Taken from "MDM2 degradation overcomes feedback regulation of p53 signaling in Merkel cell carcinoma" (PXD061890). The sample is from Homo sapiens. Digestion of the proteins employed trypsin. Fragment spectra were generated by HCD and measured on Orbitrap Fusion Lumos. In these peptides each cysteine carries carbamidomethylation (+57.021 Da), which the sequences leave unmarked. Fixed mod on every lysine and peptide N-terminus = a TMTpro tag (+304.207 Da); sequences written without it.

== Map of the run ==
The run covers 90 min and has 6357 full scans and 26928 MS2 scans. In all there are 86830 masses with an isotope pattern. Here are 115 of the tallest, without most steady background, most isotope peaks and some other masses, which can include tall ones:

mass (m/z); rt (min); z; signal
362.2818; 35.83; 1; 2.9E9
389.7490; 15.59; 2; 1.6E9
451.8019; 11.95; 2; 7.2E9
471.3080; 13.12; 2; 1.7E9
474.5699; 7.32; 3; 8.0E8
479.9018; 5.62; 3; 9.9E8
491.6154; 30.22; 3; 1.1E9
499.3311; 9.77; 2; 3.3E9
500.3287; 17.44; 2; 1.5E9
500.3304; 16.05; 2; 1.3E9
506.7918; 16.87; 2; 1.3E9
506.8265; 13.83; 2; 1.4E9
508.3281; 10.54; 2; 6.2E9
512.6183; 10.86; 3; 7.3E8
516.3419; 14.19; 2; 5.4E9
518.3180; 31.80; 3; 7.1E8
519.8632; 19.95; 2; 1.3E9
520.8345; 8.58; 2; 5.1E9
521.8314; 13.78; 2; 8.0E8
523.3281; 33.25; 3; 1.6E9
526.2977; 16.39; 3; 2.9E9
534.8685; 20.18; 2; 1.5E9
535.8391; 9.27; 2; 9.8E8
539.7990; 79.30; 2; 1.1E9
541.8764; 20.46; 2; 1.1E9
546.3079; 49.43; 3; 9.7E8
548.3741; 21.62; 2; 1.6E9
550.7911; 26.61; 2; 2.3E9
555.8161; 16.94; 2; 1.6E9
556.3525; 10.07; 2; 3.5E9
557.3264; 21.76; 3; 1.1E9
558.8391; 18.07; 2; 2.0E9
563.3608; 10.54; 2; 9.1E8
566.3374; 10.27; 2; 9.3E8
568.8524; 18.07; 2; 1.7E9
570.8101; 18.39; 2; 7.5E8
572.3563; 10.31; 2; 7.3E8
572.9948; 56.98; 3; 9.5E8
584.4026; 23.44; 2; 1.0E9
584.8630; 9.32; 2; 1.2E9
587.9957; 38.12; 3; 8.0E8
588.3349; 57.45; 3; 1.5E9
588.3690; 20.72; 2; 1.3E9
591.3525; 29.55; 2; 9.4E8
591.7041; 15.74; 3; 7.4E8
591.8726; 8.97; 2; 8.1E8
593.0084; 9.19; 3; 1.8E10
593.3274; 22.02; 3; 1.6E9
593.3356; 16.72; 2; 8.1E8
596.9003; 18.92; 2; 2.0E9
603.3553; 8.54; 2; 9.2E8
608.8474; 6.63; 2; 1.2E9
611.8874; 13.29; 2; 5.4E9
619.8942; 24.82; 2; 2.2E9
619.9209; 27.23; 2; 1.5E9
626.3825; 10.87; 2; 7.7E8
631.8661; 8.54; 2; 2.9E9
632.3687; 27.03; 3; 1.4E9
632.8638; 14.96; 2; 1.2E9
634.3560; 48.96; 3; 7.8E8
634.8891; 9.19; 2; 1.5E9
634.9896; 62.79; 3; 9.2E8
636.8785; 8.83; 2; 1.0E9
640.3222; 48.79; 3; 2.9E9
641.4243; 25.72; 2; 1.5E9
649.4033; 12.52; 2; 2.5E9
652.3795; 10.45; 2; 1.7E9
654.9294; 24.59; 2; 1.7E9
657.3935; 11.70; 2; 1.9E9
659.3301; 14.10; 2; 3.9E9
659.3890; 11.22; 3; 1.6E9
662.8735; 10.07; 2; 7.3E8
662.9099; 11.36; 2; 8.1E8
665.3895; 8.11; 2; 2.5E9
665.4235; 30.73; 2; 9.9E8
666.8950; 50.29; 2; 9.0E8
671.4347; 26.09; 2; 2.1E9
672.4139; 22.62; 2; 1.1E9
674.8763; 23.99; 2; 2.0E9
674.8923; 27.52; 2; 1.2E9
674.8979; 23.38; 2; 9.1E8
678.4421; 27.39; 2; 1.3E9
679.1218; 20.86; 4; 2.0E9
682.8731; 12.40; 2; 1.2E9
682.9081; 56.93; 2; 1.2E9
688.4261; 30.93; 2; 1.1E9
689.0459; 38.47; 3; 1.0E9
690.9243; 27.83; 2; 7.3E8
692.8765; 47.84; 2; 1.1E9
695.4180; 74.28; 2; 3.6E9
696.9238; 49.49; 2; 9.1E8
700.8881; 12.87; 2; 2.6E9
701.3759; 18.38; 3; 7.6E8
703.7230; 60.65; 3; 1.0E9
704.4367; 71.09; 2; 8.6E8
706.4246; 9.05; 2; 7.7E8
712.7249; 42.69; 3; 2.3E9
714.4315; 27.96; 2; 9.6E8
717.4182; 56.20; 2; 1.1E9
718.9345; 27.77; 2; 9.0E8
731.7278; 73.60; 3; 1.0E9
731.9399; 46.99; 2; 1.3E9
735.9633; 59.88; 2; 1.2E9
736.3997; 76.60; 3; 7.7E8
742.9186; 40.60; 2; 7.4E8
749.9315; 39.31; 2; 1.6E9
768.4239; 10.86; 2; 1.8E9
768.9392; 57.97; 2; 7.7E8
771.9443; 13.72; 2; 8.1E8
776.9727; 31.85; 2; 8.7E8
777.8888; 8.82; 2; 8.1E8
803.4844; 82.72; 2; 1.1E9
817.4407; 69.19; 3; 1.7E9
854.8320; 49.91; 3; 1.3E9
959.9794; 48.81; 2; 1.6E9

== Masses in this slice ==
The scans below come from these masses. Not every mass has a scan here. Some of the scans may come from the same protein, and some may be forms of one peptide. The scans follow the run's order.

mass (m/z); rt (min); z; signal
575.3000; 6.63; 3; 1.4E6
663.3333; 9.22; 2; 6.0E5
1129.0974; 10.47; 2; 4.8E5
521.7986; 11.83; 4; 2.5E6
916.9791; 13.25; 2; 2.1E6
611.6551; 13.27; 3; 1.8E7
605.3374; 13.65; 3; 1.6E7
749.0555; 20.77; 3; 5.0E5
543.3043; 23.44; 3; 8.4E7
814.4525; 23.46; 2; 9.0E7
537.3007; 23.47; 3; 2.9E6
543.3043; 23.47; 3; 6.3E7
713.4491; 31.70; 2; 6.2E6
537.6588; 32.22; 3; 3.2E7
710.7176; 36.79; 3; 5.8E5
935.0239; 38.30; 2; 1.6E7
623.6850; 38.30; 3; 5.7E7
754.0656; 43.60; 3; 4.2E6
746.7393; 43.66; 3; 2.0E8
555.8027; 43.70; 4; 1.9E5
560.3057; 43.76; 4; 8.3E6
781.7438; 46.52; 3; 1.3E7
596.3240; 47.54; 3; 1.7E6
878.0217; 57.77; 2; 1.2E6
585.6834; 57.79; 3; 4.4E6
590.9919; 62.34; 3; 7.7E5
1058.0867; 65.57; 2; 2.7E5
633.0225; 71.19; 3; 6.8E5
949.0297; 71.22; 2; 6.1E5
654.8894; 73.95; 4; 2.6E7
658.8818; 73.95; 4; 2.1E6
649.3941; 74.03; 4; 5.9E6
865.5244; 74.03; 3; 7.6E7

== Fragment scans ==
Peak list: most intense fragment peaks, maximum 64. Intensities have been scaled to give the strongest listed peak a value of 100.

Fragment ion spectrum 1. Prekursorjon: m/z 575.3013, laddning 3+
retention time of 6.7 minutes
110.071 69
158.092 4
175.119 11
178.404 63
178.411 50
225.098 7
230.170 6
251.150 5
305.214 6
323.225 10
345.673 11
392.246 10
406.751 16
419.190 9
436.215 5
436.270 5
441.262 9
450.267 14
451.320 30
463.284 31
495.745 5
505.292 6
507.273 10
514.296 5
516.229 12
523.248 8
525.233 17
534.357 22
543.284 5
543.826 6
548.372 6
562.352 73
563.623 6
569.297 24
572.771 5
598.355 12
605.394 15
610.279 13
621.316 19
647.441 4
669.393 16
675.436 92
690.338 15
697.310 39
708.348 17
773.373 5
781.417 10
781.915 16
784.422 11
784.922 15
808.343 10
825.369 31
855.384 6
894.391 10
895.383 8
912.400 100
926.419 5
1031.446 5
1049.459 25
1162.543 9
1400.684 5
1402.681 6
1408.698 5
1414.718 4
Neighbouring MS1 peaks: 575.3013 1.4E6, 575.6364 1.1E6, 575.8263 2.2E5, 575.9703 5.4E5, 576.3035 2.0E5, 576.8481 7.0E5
Candidates, best first: {"SAVLHSQSSSSSSR": "near certain, 99%"}
Assignments:
mz,ion
110.071,immonium H
158.092,y1-NH3
175.119,y1
225.098,HS internal
251.150,LH internal
305.214,tag ion
392.246,b1
406.751,b5²⁺
419.190,y4-NH3
436.215,y4
441.262,b6-H2O²⁺
450.267,b6²⁺
463.284,b2
505.292,b7-H2O²⁺
514.296,b7²⁺
516.229,y10-H2O²⁺
523.248,y5
525.233,y10²⁺
534.357,a3
562.352,b3
569.297,p-H2O³⁺
572.771,y11-H2O²⁺
610.279,y6
647.441,a4
675.436,b4
697.310,y7
808.343,y8-NH3
825.369,y8
894.391,y9-H2O
895.383,y9-NH3
912.400,y9
1031.446,y10-H2O
1049.459,y10
1162.543,y11

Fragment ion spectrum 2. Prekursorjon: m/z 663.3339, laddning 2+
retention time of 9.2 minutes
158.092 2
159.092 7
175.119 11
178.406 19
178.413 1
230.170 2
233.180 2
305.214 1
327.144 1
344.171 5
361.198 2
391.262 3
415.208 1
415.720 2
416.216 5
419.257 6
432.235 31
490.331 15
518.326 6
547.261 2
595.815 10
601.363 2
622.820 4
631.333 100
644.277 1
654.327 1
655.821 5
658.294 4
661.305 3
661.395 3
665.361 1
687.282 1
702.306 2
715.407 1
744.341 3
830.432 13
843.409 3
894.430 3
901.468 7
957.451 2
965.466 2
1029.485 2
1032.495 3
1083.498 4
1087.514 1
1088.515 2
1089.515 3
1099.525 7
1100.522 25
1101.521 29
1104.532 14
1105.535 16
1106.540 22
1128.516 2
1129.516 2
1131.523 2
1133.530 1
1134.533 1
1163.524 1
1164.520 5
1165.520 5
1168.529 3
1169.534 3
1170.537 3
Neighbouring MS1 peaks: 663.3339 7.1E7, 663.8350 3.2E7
Candidates, best first: {"NVM(ox)NDAWR": "near certain, 99%"}
Assignments:
mz,ion
158.092,y1-NH3
159.092,immonium W
175.119,y1
305.214,tag ion
344.171,y2-NH3
361.198,y2
391.262,a1
415.208,y3-NH3
419.257,b1
432.235,y3
490.331,a2
518.326,b2
547.261,y4
601.363,b3-CH4SO
631.333,p-CH4SO²⁺
644.277,y5-NH3
654.327,p-H2O²⁺
661.305,y5
665.361,b3
715.407,b4-CH4SO
744.341,y6-CH4SO
830.432,b5-CH4SO
843.409,y7-CH4SO
894.430,b5
901.468,b6-CH4SO
965.466,b6
1133.530,b7-H2O
1134.533,b7-H2O+i

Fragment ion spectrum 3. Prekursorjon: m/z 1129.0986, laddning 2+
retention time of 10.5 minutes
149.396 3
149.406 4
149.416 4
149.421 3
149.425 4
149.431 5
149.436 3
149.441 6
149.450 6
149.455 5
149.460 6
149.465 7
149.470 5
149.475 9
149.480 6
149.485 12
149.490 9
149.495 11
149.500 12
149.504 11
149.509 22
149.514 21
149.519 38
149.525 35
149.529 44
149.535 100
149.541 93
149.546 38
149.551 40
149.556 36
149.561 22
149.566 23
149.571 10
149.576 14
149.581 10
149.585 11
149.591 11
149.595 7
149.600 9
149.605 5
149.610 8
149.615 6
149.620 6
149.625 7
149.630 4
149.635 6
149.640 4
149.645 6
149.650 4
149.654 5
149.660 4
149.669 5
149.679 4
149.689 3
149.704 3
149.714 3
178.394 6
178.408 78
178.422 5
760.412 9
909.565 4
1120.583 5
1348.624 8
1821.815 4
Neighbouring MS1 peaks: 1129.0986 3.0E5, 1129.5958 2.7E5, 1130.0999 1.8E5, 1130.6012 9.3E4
Candidates, best first: {"KGDSNANSDVCAAALR": "toss-up, 60%"}
Assignments:
mz,ion
760.412,y7
909.565,b3
1120.583,p-NH3²⁺
1348.624,y13

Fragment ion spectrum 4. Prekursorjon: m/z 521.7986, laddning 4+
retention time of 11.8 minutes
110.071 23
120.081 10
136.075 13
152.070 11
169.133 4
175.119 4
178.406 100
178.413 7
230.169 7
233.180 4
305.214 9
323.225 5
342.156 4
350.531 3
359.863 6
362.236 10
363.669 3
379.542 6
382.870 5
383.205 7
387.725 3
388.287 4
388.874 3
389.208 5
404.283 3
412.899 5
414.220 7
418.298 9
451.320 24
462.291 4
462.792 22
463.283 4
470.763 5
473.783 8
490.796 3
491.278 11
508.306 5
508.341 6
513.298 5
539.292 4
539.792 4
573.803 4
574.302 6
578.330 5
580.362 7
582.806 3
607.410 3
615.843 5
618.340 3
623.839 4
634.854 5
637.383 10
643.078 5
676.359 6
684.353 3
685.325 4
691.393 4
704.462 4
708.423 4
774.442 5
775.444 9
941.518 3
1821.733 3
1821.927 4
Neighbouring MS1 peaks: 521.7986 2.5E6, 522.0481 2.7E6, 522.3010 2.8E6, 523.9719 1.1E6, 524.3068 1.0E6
Candidates, best first: {"GEAHGALHSVIQEK": "near certain, 99%"}
Assignments:
mz,ion
110.071,immonium H
305.214,tag ion
359.863,b8³⁺
362.236,b1
388.874,b9³⁺
414.220,b6²⁺
451.320,y1
463.283,a2
470.763,b7²⁺
491.278,b2
539.292,b8²⁺
539.792,b8²⁺+i
573.803,b9-H2O²⁺
580.362,y2
582.806,b9²⁺
691.393,y3-NH3
708.423,y3

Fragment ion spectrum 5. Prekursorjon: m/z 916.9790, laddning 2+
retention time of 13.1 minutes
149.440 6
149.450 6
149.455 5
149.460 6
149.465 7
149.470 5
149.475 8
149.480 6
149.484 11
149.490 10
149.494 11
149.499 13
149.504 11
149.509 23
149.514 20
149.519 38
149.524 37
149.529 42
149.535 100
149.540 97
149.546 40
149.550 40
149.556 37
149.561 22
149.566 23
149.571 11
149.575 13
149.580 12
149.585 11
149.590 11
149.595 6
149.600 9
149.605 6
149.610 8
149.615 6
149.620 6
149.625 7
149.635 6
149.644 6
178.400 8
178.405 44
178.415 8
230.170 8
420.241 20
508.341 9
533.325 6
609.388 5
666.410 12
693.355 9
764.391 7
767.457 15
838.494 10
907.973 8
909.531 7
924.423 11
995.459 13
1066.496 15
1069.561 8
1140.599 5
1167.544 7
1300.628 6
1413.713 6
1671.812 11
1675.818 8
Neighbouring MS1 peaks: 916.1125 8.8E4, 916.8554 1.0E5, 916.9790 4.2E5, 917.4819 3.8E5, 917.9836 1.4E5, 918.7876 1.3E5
Candidates, best first: {"DICACAATGTGK": "near certain, 99%"}
Assignments:
mz,ion
420.241,b1
508.341,y2
533.325,b2
609.388,y3
666.410,y4
693.355,b3
764.391,b4
767.457,y5
838.494,y6
907.973,p-H2O²⁺
909.531,y7
924.423,b5
995.459,b6
1066.496,b7
1069.561,y8
1140.599,y9
1167.544,b8
1300.628,y10
1413.713,y11

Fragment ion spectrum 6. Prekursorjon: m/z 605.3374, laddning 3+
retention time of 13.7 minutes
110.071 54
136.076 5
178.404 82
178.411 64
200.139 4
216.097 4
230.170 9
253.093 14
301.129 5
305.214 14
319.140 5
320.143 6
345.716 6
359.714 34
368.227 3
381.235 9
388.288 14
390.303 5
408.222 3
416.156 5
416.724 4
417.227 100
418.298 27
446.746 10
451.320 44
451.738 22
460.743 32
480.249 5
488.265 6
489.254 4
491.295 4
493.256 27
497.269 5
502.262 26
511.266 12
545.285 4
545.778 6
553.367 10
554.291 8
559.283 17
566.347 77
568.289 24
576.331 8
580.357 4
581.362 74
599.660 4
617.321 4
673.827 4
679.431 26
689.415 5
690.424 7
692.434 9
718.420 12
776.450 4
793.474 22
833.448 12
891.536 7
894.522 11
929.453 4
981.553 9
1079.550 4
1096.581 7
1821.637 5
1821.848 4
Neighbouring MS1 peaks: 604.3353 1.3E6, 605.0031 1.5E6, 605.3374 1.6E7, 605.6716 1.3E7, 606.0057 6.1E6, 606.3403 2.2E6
Candidates, best first: {"LYHDSTNIDK": "near certain, 99%"}
Assignments:
mz,ion
110.071,immonium H
136.076,immonium Y
216.097,TN internal
253.093,HD internal
301.129,YH internal
305.214,tag ion
359.714,b3²⁺
390.303,a1
408.222,b4-H2O²⁺
416.156,YHD internal
417.227,b4²⁺
418.298,b1
451.320,y1
451.738,b5-H2O²⁺
460.743,b5²⁺
502.262,b6-H2O²⁺
511.266,b6²⁺
553.367,a2
559.283,b7-H2O²⁺
566.347,y2
568.289,b7²⁺
581.362,b2
599.660,p-NH3³⁺
617.321,y8²⁺
673.827,b9-NH3²⁺
679.431,y3
690.424,a3
718.420,b3
776.450,y4-NH3
793.474,y4
833.448,b4
894.522,y5
981.553,y6
1079.550,y7-NH3
1096.581,y7

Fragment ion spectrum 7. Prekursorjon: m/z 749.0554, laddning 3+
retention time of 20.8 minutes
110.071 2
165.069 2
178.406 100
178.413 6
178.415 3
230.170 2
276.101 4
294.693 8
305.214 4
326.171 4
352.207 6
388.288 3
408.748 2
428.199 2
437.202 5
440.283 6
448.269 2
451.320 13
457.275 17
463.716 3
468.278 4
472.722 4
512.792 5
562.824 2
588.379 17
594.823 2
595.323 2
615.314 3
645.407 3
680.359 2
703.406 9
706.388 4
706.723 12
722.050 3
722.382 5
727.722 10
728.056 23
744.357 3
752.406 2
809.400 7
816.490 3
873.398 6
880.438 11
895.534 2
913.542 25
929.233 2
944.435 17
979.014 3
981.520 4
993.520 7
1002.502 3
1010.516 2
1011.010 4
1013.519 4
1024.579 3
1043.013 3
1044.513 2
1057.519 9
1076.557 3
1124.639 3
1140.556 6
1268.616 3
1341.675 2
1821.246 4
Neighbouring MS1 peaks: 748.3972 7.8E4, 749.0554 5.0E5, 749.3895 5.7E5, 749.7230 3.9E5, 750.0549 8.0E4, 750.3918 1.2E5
Candidates, best first: {"YM(ox)EEAIM(ox)QPLDHK": "near certain, 99%"}
Assignments:
mz,ion
110.071,immonium H
294.693,y2²⁺
305.214,tag ion
326.171,PLD internal
352.207,y3²⁺
408.748,y4²⁺
440.283,a1
448.269,y5-H2O²⁺
451.320,y1
457.275,y5²⁺
468.278,b1
512.792,y6-NH3²⁺
562.824,y7-CH4SO²⁺
588.379,y2
594.823,y7²⁺
595.323,y7²⁺+i
615.314,b2
680.359,b3-CH4SO
703.406,y3
727.722,p-CH4SO³⁺
728.056,p-CH4SO³⁺+i
744.357,b3
809.400,b4-CH4SO
816.490,y4
873.398,b4
880.438,y12-H2O²⁺
895.534,y5-H2O
913.542,y5
944.435,b5
993.520,b6-CH4SO
1024.579,y6-NH3
1057.519,b6
1124.639,y7-CH4SO
1140.556,b7-CH4SO
1268.616,b8-CH4SO

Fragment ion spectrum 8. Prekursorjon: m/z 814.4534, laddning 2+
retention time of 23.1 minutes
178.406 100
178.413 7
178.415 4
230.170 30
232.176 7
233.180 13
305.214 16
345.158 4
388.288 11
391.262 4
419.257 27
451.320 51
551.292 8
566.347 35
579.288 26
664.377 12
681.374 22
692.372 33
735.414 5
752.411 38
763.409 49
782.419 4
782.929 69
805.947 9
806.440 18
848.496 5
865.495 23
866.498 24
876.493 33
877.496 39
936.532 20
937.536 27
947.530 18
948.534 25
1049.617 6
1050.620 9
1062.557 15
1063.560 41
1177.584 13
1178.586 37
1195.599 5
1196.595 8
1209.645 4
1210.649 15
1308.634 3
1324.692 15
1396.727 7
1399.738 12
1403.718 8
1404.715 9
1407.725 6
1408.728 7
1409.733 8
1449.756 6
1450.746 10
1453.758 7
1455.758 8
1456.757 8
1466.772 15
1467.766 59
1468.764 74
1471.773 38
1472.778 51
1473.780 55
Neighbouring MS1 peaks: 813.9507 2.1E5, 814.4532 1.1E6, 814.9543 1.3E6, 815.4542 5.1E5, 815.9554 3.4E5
Candidates, best first: {"NCLALADDK": "near certain, 99%"}
Assignments:
mz,ion
305.214,tag ion
345.158,CLA internal
391.262,a1
419.257,b1
451.320,y1
551.292,a2
566.347,y2
579.288,b2
664.377,a3
681.374,y3
692.372,b3
735.414,a4
752.411,y4
763.409,b4
848.496,a5
865.495,y5
866.498,y5+i
876.493,b5
936.532,y6
947.530,b6
1049.617,y7
1062.557,b7
1177.584,b8
1209.645,y8

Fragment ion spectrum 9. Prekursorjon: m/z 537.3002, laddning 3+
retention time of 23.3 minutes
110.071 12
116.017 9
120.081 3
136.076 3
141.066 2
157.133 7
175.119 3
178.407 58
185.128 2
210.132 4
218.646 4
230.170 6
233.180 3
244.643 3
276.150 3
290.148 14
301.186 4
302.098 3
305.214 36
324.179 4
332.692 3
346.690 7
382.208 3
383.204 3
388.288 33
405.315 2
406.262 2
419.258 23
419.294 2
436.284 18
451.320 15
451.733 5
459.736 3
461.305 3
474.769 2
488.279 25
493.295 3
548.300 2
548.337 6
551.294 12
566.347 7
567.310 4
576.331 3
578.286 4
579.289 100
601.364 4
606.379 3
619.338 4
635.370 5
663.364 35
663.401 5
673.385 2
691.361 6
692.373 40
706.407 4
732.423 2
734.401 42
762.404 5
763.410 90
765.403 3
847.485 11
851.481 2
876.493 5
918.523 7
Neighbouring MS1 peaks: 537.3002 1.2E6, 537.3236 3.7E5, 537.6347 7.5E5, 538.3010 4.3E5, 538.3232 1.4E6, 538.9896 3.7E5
Compared with scan 8, the neutral mass is about 18.01 Da lighter. The peaks in common include that scan's b1, b2, b3, b4, b5, y1 and y2. Shifted by that mass: that scan's y3 to 663.364, y4 to 734.401, y5 to 847.485, y6 to 918.523.
Candidates, best first: {"NCLALAD(-h2o)DK": "likely, 80%", "NCLALADD(-h2o)K": "long shot, 10%"}
Too few site-determining ions to place the modification firmly.
Assignments, assuming the first:
mz,ion
157.133,LA-CO internal
185.128,LA internal
305.214,tag ion
419.258,b1
451.320,y1
548.337,y2-H2O
551.294,a2
566.347,y2
579.289,b2
663.364,y3
692.373,b3
734.401,y4
763.410,b4
847.485,y5
876.493,b5
918.523,y6

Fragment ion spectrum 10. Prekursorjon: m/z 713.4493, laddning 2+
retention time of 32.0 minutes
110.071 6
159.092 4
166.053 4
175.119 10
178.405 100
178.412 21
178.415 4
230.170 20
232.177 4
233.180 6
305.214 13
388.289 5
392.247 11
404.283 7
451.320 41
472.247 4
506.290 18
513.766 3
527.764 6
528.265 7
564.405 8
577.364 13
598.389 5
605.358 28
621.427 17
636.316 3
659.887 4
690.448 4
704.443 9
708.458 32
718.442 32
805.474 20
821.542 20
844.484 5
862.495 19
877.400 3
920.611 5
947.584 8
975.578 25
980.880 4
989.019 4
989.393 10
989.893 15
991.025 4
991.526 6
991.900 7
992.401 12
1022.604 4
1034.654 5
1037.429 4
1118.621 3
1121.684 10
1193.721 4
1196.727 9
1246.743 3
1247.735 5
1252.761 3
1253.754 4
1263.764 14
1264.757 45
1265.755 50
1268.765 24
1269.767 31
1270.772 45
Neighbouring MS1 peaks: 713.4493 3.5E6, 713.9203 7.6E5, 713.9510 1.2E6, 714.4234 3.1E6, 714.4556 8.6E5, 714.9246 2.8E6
Candidates, best first: {"SNVLSGIK": "near certain, 99%"}
Assignments:
mz,ion
305.214,tag ion
392.247,b1
451.320,y1
506.290,b2
564.405,y2
577.364,a3
605.358,b3
621.427,y3
690.448,y4-H2O
704.443,p-H2O²⁺
708.458,y4
718.442,b4
805.474,b5
821.542,y5
844.484,b6-H2O
862.495,b6
920.611,y6
947.584,a7
975.578,b7
1034.654,y7

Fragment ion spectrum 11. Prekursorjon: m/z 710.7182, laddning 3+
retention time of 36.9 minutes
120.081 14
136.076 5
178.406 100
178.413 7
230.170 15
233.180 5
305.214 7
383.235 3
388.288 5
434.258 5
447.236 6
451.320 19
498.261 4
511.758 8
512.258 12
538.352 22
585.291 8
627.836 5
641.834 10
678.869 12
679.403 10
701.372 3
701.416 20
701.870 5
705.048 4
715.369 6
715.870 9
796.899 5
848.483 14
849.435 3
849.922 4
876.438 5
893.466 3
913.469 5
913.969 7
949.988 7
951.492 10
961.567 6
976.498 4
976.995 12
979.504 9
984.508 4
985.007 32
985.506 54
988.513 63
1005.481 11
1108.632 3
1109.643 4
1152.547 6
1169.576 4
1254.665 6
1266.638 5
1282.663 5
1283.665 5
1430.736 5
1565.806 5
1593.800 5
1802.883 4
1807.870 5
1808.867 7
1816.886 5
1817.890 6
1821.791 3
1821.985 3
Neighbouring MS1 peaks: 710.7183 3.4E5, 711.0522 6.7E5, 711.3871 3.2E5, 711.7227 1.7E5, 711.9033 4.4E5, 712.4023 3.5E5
Candidates, best first: {"ETSRDEFIFYSK": "near certain, 99%"}
Assignments:
mz,ion
120.081,immonium F
136.076,immonium Y
305.214,tag ion
434.258,b1
447.236,b5²⁺
451.320,y1
511.758,b6²⁺
538.352,y2
585.291,b7²⁺
641.834,b8²⁺
701.416,y3
705.048,p-NH3³⁺
715.369,b9²⁺
715.870,b9²⁺+i
796.899,b10²⁺
848.483,y4
876.438,b5-NH3
893.466,b5
961.567,y5
1005.481,b6-NH3
1108.632,y6
1109.643,y6+i
1152.547,b7-NH3
1169.576,b7
1254.665,a8
1282.663,b8
1283.665,b8+i

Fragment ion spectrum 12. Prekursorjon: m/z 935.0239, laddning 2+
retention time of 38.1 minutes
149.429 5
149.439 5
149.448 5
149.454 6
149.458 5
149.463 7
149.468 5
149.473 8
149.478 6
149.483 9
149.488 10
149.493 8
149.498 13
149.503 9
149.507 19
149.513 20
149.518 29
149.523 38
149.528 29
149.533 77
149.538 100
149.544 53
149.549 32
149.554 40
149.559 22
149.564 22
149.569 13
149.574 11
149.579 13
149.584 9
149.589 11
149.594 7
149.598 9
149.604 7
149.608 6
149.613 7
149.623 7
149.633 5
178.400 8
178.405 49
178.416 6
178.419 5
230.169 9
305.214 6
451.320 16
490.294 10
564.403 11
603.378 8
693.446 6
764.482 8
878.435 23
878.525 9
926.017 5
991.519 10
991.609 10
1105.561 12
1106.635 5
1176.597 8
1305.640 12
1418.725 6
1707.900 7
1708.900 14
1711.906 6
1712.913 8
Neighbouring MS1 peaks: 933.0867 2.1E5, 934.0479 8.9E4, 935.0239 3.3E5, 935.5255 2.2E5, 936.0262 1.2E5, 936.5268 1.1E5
Candidates, best first: {"GQLCDLNAELK": "near certain, 99%"}
Assignments:
mz,ion
305.214,tag ion
451.320,y1
490.294,b2
564.403,y2
603.378,b3
693.446,y3
764.482,y4
878.435,b5
878.525,y5
926.017,p-H2O²⁺
991.519,b6
991.609,y6
1105.561,b7
1106.635,y7
1176.597,b8
1305.640,b9
1418.725,b10

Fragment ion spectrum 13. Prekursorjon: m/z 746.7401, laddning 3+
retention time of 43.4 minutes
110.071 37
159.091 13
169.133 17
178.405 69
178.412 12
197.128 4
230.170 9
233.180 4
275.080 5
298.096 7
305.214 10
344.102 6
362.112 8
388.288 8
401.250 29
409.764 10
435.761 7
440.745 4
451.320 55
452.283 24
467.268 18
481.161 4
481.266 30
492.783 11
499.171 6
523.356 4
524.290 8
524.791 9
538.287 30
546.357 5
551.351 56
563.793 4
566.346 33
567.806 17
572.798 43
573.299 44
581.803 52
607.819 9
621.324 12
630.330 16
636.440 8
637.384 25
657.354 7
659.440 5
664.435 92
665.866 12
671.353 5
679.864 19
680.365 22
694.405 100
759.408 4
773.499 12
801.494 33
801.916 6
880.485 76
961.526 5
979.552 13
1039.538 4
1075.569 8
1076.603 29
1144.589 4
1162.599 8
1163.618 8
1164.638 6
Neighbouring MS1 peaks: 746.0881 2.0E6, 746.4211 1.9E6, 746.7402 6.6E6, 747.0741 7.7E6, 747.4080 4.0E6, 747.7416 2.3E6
Candidates, best first: {"FVIHCNSPVWGADK": "near certain, 99%"}
Assignments:
mz,ion
110.071,immonium H
159.091,immonium W
169.133,PV-CO internal
197.128,PV internal
275.080,CN internal
298.096,HC internal
305.214,tag ion
344.102,CNS-H2O internal
362.112,CNS internal
401.250,b4²⁺
440.745,y5²⁺
451.320,y1
452.283,b1
481.266,b5²⁺
499.171,HCNS internal
523.356,a2
538.287,b6²⁺
551.351,b2
566.346,y2
572.798,b7-H2O²⁺
573.299,b7-H2O²⁺+i
581.803,b7²⁺
621.324,b8-H2O²⁺
630.330,b8²⁺
636.440,a3
637.384,y3
664.435,b3
671.353,b9-NH3²⁺
679.864,b9²⁺
680.365,b9²⁺+i
694.405,y4
773.499,a4
801.494,b4
880.485,y5
961.526,b5
979.552,y6
1075.569,b6
1076.603,y7
1144.589,b7-H2O
1162.599,b7

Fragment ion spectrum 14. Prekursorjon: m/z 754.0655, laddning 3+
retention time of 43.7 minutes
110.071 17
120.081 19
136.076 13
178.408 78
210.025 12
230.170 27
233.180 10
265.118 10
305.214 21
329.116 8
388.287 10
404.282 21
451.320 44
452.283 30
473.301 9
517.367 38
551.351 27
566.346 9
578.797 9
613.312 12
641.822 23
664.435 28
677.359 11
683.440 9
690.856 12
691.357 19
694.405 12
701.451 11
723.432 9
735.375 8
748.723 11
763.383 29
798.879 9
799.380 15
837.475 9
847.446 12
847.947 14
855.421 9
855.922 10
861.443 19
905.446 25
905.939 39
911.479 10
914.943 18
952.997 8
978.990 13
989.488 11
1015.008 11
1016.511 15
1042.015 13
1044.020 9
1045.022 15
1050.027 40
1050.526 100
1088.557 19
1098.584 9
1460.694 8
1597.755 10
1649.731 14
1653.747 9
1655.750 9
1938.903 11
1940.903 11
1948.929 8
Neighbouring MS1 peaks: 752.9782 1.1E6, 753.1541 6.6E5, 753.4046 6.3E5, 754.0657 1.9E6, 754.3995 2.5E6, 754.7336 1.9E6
Candidates, best first: unknown

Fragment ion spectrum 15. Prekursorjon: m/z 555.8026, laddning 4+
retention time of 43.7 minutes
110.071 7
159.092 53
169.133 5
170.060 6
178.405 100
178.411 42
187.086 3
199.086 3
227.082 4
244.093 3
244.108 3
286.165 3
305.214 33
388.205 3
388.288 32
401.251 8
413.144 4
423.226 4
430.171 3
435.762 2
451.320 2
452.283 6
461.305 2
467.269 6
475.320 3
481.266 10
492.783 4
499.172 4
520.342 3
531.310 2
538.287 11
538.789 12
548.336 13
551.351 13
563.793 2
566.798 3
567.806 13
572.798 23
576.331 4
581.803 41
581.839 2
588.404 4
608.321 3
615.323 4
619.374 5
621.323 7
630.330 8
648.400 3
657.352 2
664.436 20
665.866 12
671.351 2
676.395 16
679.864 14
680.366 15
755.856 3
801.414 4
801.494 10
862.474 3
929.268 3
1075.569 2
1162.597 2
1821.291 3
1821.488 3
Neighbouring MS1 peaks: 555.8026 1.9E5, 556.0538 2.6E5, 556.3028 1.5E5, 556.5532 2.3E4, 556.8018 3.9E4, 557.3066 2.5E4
Relative to scan 13, the neutral mass is about 18.02 Da lighter. Shared peaks include that scan's b5²⁺, b6, b6²⁺, b7, b7²⁺, b8²⁺, b9²⁺ and y1. Shifted by that mass: that scan's y2 to 548.336, y3 to 619.374, y4 to 676.395, y5 to 862.474.
Candidates, best first: {"FVIHCNSPVWGAD(-h2o)K": "very likely, 90%"}
Assignments:
mz,ion
110.071,immonium H
159.092,immonium W
244.108,WG internal
305.214,tag ion
401.251,b4²⁺
423.226,y5-NH3²⁺
451.320,y1
452.283,b1
481.266,b5²⁺
499.172,HCNS internal
531.310,y2-NH3
538.287,b6²⁺
538.789,b6²⁺+i
548.336,y2
551.351,b2
572.798,b7-H2O²⁺
581.803,b7²⁺
619.374,y3
621.323,b8-H2O²⁺
630.330,b8²⁺
664.436,b3
671.351,b9-NH3²⁺
676.395,y4
679.864,b9²⁺
680.366,b9²⁺+i
801.414,b11²⁺
801.494,b4
862.474,y5
1075.569,b6
1162.597,b7

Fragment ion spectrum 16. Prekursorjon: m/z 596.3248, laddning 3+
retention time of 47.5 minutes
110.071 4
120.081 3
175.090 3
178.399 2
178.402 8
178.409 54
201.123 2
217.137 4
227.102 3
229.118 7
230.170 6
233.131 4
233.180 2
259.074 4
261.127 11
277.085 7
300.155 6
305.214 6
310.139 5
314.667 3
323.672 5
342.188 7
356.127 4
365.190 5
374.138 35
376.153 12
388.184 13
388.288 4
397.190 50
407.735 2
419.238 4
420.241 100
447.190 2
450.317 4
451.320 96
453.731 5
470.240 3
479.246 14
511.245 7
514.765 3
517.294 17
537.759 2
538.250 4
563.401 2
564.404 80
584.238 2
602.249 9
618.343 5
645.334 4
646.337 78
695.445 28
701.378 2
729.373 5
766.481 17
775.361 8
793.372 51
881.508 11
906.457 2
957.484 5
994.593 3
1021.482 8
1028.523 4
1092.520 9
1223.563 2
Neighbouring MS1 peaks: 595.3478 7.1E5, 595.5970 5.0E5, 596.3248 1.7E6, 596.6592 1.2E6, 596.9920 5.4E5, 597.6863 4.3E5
Candidates, best first: {"DPEM(ox)LDAMLK": "near certain, 99%"}
Assignments:
mz,ion
201.123,LD-CO internal
227.102,PE internal
229.118,LD internal
233.131,M(ox)L-CO internal
259.074,EM(ox)-H2O internal
261.127,M(ox)L internal
277.085,EM(ox) internal
300.155,LDA internal
305.214,tag ion
356.127,PEM(ox)-H2O internal
374.138,PEM(ox) internal
376.153,M(ox)LD internal
420.241,b1
447.190,M(ox)LDA internal
451.320,y1
517.294,b2
564.404,y2
602.249,PEM(ox)LD internal
618.343,a3
646.337,b3
695.445,y3
729.373,b4-CH4SO
766.481,y4
775.361,b4-H2O
793.372,b4
881.508,y5
906.457,b5
957.484,b6-CH4SO
994.593,y6
1021.482,b6
1028.523,b7-CH4SO
1092.520,b7
1223.563,b8

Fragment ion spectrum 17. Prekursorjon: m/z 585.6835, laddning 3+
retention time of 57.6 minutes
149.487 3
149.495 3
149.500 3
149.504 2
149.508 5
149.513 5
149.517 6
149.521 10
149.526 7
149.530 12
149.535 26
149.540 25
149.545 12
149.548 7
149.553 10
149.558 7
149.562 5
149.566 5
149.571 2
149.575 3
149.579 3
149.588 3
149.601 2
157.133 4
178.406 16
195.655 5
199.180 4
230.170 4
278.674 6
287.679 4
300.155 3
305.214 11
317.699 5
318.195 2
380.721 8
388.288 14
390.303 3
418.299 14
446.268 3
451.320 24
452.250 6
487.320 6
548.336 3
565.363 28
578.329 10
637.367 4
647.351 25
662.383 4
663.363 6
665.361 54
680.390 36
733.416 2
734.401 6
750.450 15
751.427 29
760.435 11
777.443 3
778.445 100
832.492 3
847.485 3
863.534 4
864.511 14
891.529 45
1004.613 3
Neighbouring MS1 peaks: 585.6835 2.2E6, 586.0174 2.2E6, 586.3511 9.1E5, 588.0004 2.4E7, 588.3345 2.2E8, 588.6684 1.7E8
Candidates, best first: {"ICSLILADNK": "near certain, 99%"}
Assignments:
mz,ion
300.155,LAD internal
305.214,tag ion
390.303,a1
418.299,b1
451.320,y1
548.336,y2-NH3
565.363,y2
578.329,b2
637.367,a3
647.351,b3-H2O
662.383,y3-H2O
663.363,y3-NH3
665.361,b3
680.390,y3
733.416,y4-H2O
734.401,y4-NH3
750.450,a4
751.427,y4
760.435,b4-H2O
778.445,b4
847.485,y5-NH3
863.534,a5
864.511,y5
891.529,b5
1004.613,b6

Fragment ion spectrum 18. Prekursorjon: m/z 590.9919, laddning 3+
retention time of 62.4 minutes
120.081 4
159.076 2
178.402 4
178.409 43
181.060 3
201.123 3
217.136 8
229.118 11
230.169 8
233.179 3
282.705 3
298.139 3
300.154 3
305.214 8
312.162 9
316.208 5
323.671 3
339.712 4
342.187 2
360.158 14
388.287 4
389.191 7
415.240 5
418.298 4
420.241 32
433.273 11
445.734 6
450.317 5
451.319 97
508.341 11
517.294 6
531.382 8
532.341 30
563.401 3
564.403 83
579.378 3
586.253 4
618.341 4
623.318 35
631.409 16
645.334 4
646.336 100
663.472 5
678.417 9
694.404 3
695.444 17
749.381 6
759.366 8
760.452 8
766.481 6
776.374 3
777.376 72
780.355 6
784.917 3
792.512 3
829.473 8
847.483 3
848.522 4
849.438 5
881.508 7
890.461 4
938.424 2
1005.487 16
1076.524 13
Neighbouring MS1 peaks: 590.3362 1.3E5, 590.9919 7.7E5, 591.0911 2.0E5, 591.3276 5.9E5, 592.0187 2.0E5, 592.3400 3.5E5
Compared with scan 16, the neutral mass is about 16.00 Da lighter. Shared peaks include scan 16's b1, b2, b3, y1, y2, y3, y4 and y5. Shifted by that mass: that scan's b4 to 777.376, b5 to 890.461, b6 to 1005.487, b7 to 1076.524.
Candidates, best first: {"DPEMLDAMLK": "near certain, 99%"}
Assignments:
mz,ion
201.123,LD-CO internal
229.118,LD internal
282.705,y2²⁺
300.154,LDA internal
305.214,tag ion
339.712,y3-NH3²⁺
360.158,MLD internal
420.241,b1
451.319,y1
517.294,b2
564.403,y2
586.253,PEMLD internal
618.341,a3
646.336,b3
678.417,y3-NH3
695.444,y3
749.381,a4
759.366,b4-H2O
766.481,y4
777.376,b4
881.508,y5
890.461,b5
1005.487,b6
1076.524,b7

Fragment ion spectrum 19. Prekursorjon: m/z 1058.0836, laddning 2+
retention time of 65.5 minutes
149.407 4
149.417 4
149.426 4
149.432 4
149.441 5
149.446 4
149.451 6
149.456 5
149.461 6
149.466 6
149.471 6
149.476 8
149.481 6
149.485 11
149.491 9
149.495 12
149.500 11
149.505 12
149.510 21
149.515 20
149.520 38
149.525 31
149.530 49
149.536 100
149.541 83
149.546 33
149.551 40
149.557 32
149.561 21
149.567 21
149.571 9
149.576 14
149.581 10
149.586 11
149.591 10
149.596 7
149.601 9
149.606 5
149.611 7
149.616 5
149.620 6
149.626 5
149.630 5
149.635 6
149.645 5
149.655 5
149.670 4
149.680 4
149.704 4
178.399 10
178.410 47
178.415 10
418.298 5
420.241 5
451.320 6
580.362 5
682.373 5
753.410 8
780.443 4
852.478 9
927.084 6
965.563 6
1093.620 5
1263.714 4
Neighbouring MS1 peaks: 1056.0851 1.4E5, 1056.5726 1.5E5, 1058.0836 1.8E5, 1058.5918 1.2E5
Candidates, best first: {"DVYAVLQLEAEEK": "likely, 80%"}
Assignments:
mz,ion
420.241,b1
451.320,y1
580.362,y2
682.373,b3
753.410,b4
780.443,y4
852.478,b5
965.563,b6
1093.620,b7
1263.714,y8

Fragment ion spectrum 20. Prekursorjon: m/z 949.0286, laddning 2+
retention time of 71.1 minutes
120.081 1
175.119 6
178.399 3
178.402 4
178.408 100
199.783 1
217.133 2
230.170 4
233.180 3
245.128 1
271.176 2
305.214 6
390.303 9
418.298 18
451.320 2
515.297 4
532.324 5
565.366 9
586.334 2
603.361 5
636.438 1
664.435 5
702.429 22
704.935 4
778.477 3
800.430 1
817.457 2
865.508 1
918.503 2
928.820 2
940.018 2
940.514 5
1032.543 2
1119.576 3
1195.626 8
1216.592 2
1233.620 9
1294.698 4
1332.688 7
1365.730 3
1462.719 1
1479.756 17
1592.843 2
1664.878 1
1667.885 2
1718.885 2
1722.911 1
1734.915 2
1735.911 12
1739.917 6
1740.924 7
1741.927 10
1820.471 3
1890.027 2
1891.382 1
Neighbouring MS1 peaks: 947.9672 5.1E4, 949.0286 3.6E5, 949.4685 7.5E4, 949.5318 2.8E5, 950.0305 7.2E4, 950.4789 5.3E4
Candidates, best first: {"IFVNSNTDVAPFLR": "near certain, 99%"}
Assignments:
mz,ion
120.081,immonium F
175.119,y1
217.133,PF-CO internal
245.128,PF internal
271.176,y2-NH3
305.214,tag ion
390.303,a1
418.298,b1
515.297,y4-NH3
532.324,y4
565.366,b2
586.334,y5-NH3
603.361,y5
636.438,a3
664.435,b3
702.429,y6
778.477,b4
800.430,y7-NH3
817.457,y7
865.508,b5
918.503,y8
940.018,p-H2O²⁺
940.514,p-NH3²⁺
1032.543,y9
1119.576,y10
1195.626,b8
1216.592,y11-NH3
1233.620,y11
1294.698,b9
1332.688,y12
1365.730,b10
1462.719,y13-NH3
1479.756,y13

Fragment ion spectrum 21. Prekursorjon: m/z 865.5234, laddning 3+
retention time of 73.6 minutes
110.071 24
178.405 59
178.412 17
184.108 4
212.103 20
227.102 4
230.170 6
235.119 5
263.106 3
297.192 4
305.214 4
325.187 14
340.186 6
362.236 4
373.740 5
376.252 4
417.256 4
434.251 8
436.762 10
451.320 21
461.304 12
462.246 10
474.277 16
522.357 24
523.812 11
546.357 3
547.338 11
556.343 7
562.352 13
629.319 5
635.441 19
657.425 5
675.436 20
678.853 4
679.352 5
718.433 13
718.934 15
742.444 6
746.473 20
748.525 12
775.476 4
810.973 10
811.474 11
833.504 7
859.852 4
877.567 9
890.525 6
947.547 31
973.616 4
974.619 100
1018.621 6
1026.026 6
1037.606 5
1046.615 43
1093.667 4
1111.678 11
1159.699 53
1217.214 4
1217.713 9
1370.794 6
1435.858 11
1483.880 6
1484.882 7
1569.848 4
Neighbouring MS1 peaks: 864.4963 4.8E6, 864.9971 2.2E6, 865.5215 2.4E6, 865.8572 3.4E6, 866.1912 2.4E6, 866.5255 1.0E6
Candidates, best first: {"GVTIASGGVLPNIHPELLAK": "near certain, 99%"}
Assignments:
mz,ion
110.071,immonium H
184.108,PN-CO internal
212.103,PN internal
227.102,PE internal
235.119,HP internal
305.214,tag ion
325.187,LPN internal
340.186,PEL internal
362.236,b1
451.320,y1
461.304,b2
462.246,PNIH internal
522.357,y2
547.338,y7-H2O²⁺
556.343,y7²⁺
562.352,b3
635.441,y3
657.425,b4-H2O
675.436,b4
718.433,y10²⁺
718.934,y10²⁺+i
746.473,b5
748.525,y4
810.973,b14²⁺
811.474,b14²⁺+i
833.504,b6
859.852,p-NH3³⁺
877.567,y5
890.525,b7
947.547,b8
974.619,y6
1018.621,a9
1046.615,b9
1093.667,y7-H2O
1111.678,y7
1159.699,b10
1370.794,b12
1435.858,y10
1483.880,b13
1484.882,b13+i

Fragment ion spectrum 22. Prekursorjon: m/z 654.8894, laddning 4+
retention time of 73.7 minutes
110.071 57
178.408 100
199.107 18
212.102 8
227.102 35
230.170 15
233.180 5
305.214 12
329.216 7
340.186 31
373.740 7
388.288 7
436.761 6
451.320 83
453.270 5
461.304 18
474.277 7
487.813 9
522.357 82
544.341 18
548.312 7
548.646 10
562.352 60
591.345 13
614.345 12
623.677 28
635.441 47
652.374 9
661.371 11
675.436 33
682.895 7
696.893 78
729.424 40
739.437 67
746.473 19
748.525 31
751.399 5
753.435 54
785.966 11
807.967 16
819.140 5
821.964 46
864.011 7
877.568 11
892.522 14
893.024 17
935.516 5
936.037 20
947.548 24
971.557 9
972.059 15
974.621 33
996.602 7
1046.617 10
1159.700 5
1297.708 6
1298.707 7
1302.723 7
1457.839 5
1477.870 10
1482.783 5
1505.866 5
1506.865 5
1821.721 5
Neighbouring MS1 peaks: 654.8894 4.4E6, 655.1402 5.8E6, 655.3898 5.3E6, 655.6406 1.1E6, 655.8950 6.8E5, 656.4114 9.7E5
Candidates, best first: not identified

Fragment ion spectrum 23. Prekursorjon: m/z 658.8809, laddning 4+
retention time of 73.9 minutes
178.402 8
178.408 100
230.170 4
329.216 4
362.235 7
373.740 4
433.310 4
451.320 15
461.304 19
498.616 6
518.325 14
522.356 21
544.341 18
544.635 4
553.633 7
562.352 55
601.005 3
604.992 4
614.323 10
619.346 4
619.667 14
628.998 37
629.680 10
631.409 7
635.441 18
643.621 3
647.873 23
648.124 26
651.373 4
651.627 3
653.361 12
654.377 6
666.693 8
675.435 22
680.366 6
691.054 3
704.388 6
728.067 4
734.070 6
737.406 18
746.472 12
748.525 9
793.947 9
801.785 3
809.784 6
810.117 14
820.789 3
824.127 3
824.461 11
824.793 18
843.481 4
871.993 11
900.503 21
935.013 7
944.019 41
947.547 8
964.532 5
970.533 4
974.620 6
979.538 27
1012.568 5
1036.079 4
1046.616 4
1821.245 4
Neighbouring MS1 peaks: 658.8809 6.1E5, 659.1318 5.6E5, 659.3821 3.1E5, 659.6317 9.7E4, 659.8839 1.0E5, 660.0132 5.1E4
Compared with scan 21, this peptide measures about 37.95 Da heavier. The peaks in common include that scan's b4, b5, b8, b9, y1, y2, y3 and y4. Shifted by that mass, divided by the ion's charge: scan 21's y6 to 1012.568, y10²⁺ to 737.406.
Candidates, best first: {"GVTIASGGVLPNIHPELLAK with a calcium ion in place of two protons (+37.947 Da) (unlocalised)": "very likely, 90%"}
Assignments:
mz,ion
362.235,b1
433.310,a2
451.320,y1
461.304,b2
522.356,y2
544.341,b3-H2O
562.352,b3
629.680,y15³⁺
635.441,y3
653.361,y16³⁺
654.377,p-H2O⁴⁺
675.435,b4
680.366,y9-NH3²⁺
691.054,y17³⁺
737.406,y10²⁺
746.472,b5
748.525,y4
793.947,y11²⁺
843.481,y12²⁺
871.993,y13²⁺
900.503,y14²⁺
935.013,y15-H2O²⁺
944.019,y15²⁺
947.547,b8
970.533,y16-H2O²⁺
979.538,y16²⁺
1012.568,y6
1036.079,y17²⁺
1046.616,b9

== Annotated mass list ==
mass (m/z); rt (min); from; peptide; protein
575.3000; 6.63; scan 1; SAVLHSQSSSSSSR; CHD1L
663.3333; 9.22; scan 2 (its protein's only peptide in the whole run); NVM(ox)NDAWR; IDE (rests on one peptide)
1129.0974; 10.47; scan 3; KGDSNANSDVCAAALR (uncertain); PELP1, if the peptide is right
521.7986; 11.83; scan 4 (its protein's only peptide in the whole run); GEAHGALHSVIQEK; SZT2 (rests on one peptide)
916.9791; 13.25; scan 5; DICACAATGTGK; DDX27
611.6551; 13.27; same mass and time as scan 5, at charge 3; DICACAATGTGK; DDX27
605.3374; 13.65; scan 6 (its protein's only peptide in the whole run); LYHDSTNIDK; ARHGAP5 (rests on one peptide)
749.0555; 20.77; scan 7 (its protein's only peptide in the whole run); YM(ox)EEAIM(ox)QPLDHK; PTS (rests on one peptide)
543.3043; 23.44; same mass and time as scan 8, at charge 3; NCLALADDK; MACROH2A1
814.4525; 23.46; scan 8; NCLALADDK; MACROH2A1
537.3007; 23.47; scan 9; NCLALAD(-h2o)DK (site uncertain); MACROH2A1
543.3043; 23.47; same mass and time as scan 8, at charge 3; NCLALADDK; MACROH2A1
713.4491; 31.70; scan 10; SNVLSGIK; CHD1L
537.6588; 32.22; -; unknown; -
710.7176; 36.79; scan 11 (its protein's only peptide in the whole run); ETSRDEFIFYSK; UCKL1 (rests on one peptide)
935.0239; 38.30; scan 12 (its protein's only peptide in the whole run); GQLCDLNAELK; KIFC1 (rests on one peptide)
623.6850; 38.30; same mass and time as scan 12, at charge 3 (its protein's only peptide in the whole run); GQLCDLNAELK; KIFC1 (rests on one peptide)
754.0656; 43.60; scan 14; unknown; -
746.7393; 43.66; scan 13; FVIHCNSPVWGADK; MACROH2A1
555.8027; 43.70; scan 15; FVIHCNSPVWGAD(-h2o)K; MACROH2A1
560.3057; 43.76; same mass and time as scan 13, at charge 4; FVIHCNSPVWGADK; MACROH2A1
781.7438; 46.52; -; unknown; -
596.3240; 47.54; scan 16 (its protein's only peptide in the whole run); DPEM(ox)LDAMLK; BAZ2A (rests on one peptide)
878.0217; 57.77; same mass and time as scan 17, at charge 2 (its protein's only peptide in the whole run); ICSLILADNK; IPO4 (rests on one peptide)
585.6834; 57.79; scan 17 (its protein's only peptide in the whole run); ICSLILADNK; IPO4 (rests on one peptide)
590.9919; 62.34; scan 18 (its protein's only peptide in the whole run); DPEMLDAMLK; BAZ2A (rests on one peptide)
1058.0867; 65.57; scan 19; DVYAVLQLEAEEK (uncertain); DDX27, if the peptide is right
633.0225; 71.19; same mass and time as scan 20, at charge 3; IFVNSNTDVAPFLR; DDX27
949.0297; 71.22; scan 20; IFVNSNTDVAPFLR; DDX27
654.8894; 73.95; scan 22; unknown; -
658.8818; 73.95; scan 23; GVTIASGGVLPNIHPELLAK + a calcium ion in place of two protons (+37.947 Da) (site open); MACROH2A1
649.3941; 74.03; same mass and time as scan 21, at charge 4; GVTIASGGVLPNIHPELLAK; MACROH2A1
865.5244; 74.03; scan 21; GVTIASGGVLPNIHPELLAK; MACROH2A1

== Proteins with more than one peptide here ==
- Scans 1 and 10: 2 peptides of Chromodomain-helicase-DNA-binding protein 1-like (CHD1L, Q86WJ1). These scans cover residues 809-816 and 880-893 of its 897 residues.
- Scans 5 and 20: 2 peptides of Probable ATP-dependent RNA helicase DDX27 (DDX27, Q96GQ7). These scans cover residues 226-237 and 392-405 of its 765 residues. Scan 19 may belong here too.
- Scans 8, 9, 13, 15, 21 and 23: 3 peptides of Core histone macro-H2A.1 (MACROH2A1, O75367). These scans cover residues 97-116, 269-282 and 293-301 of its 369 residues.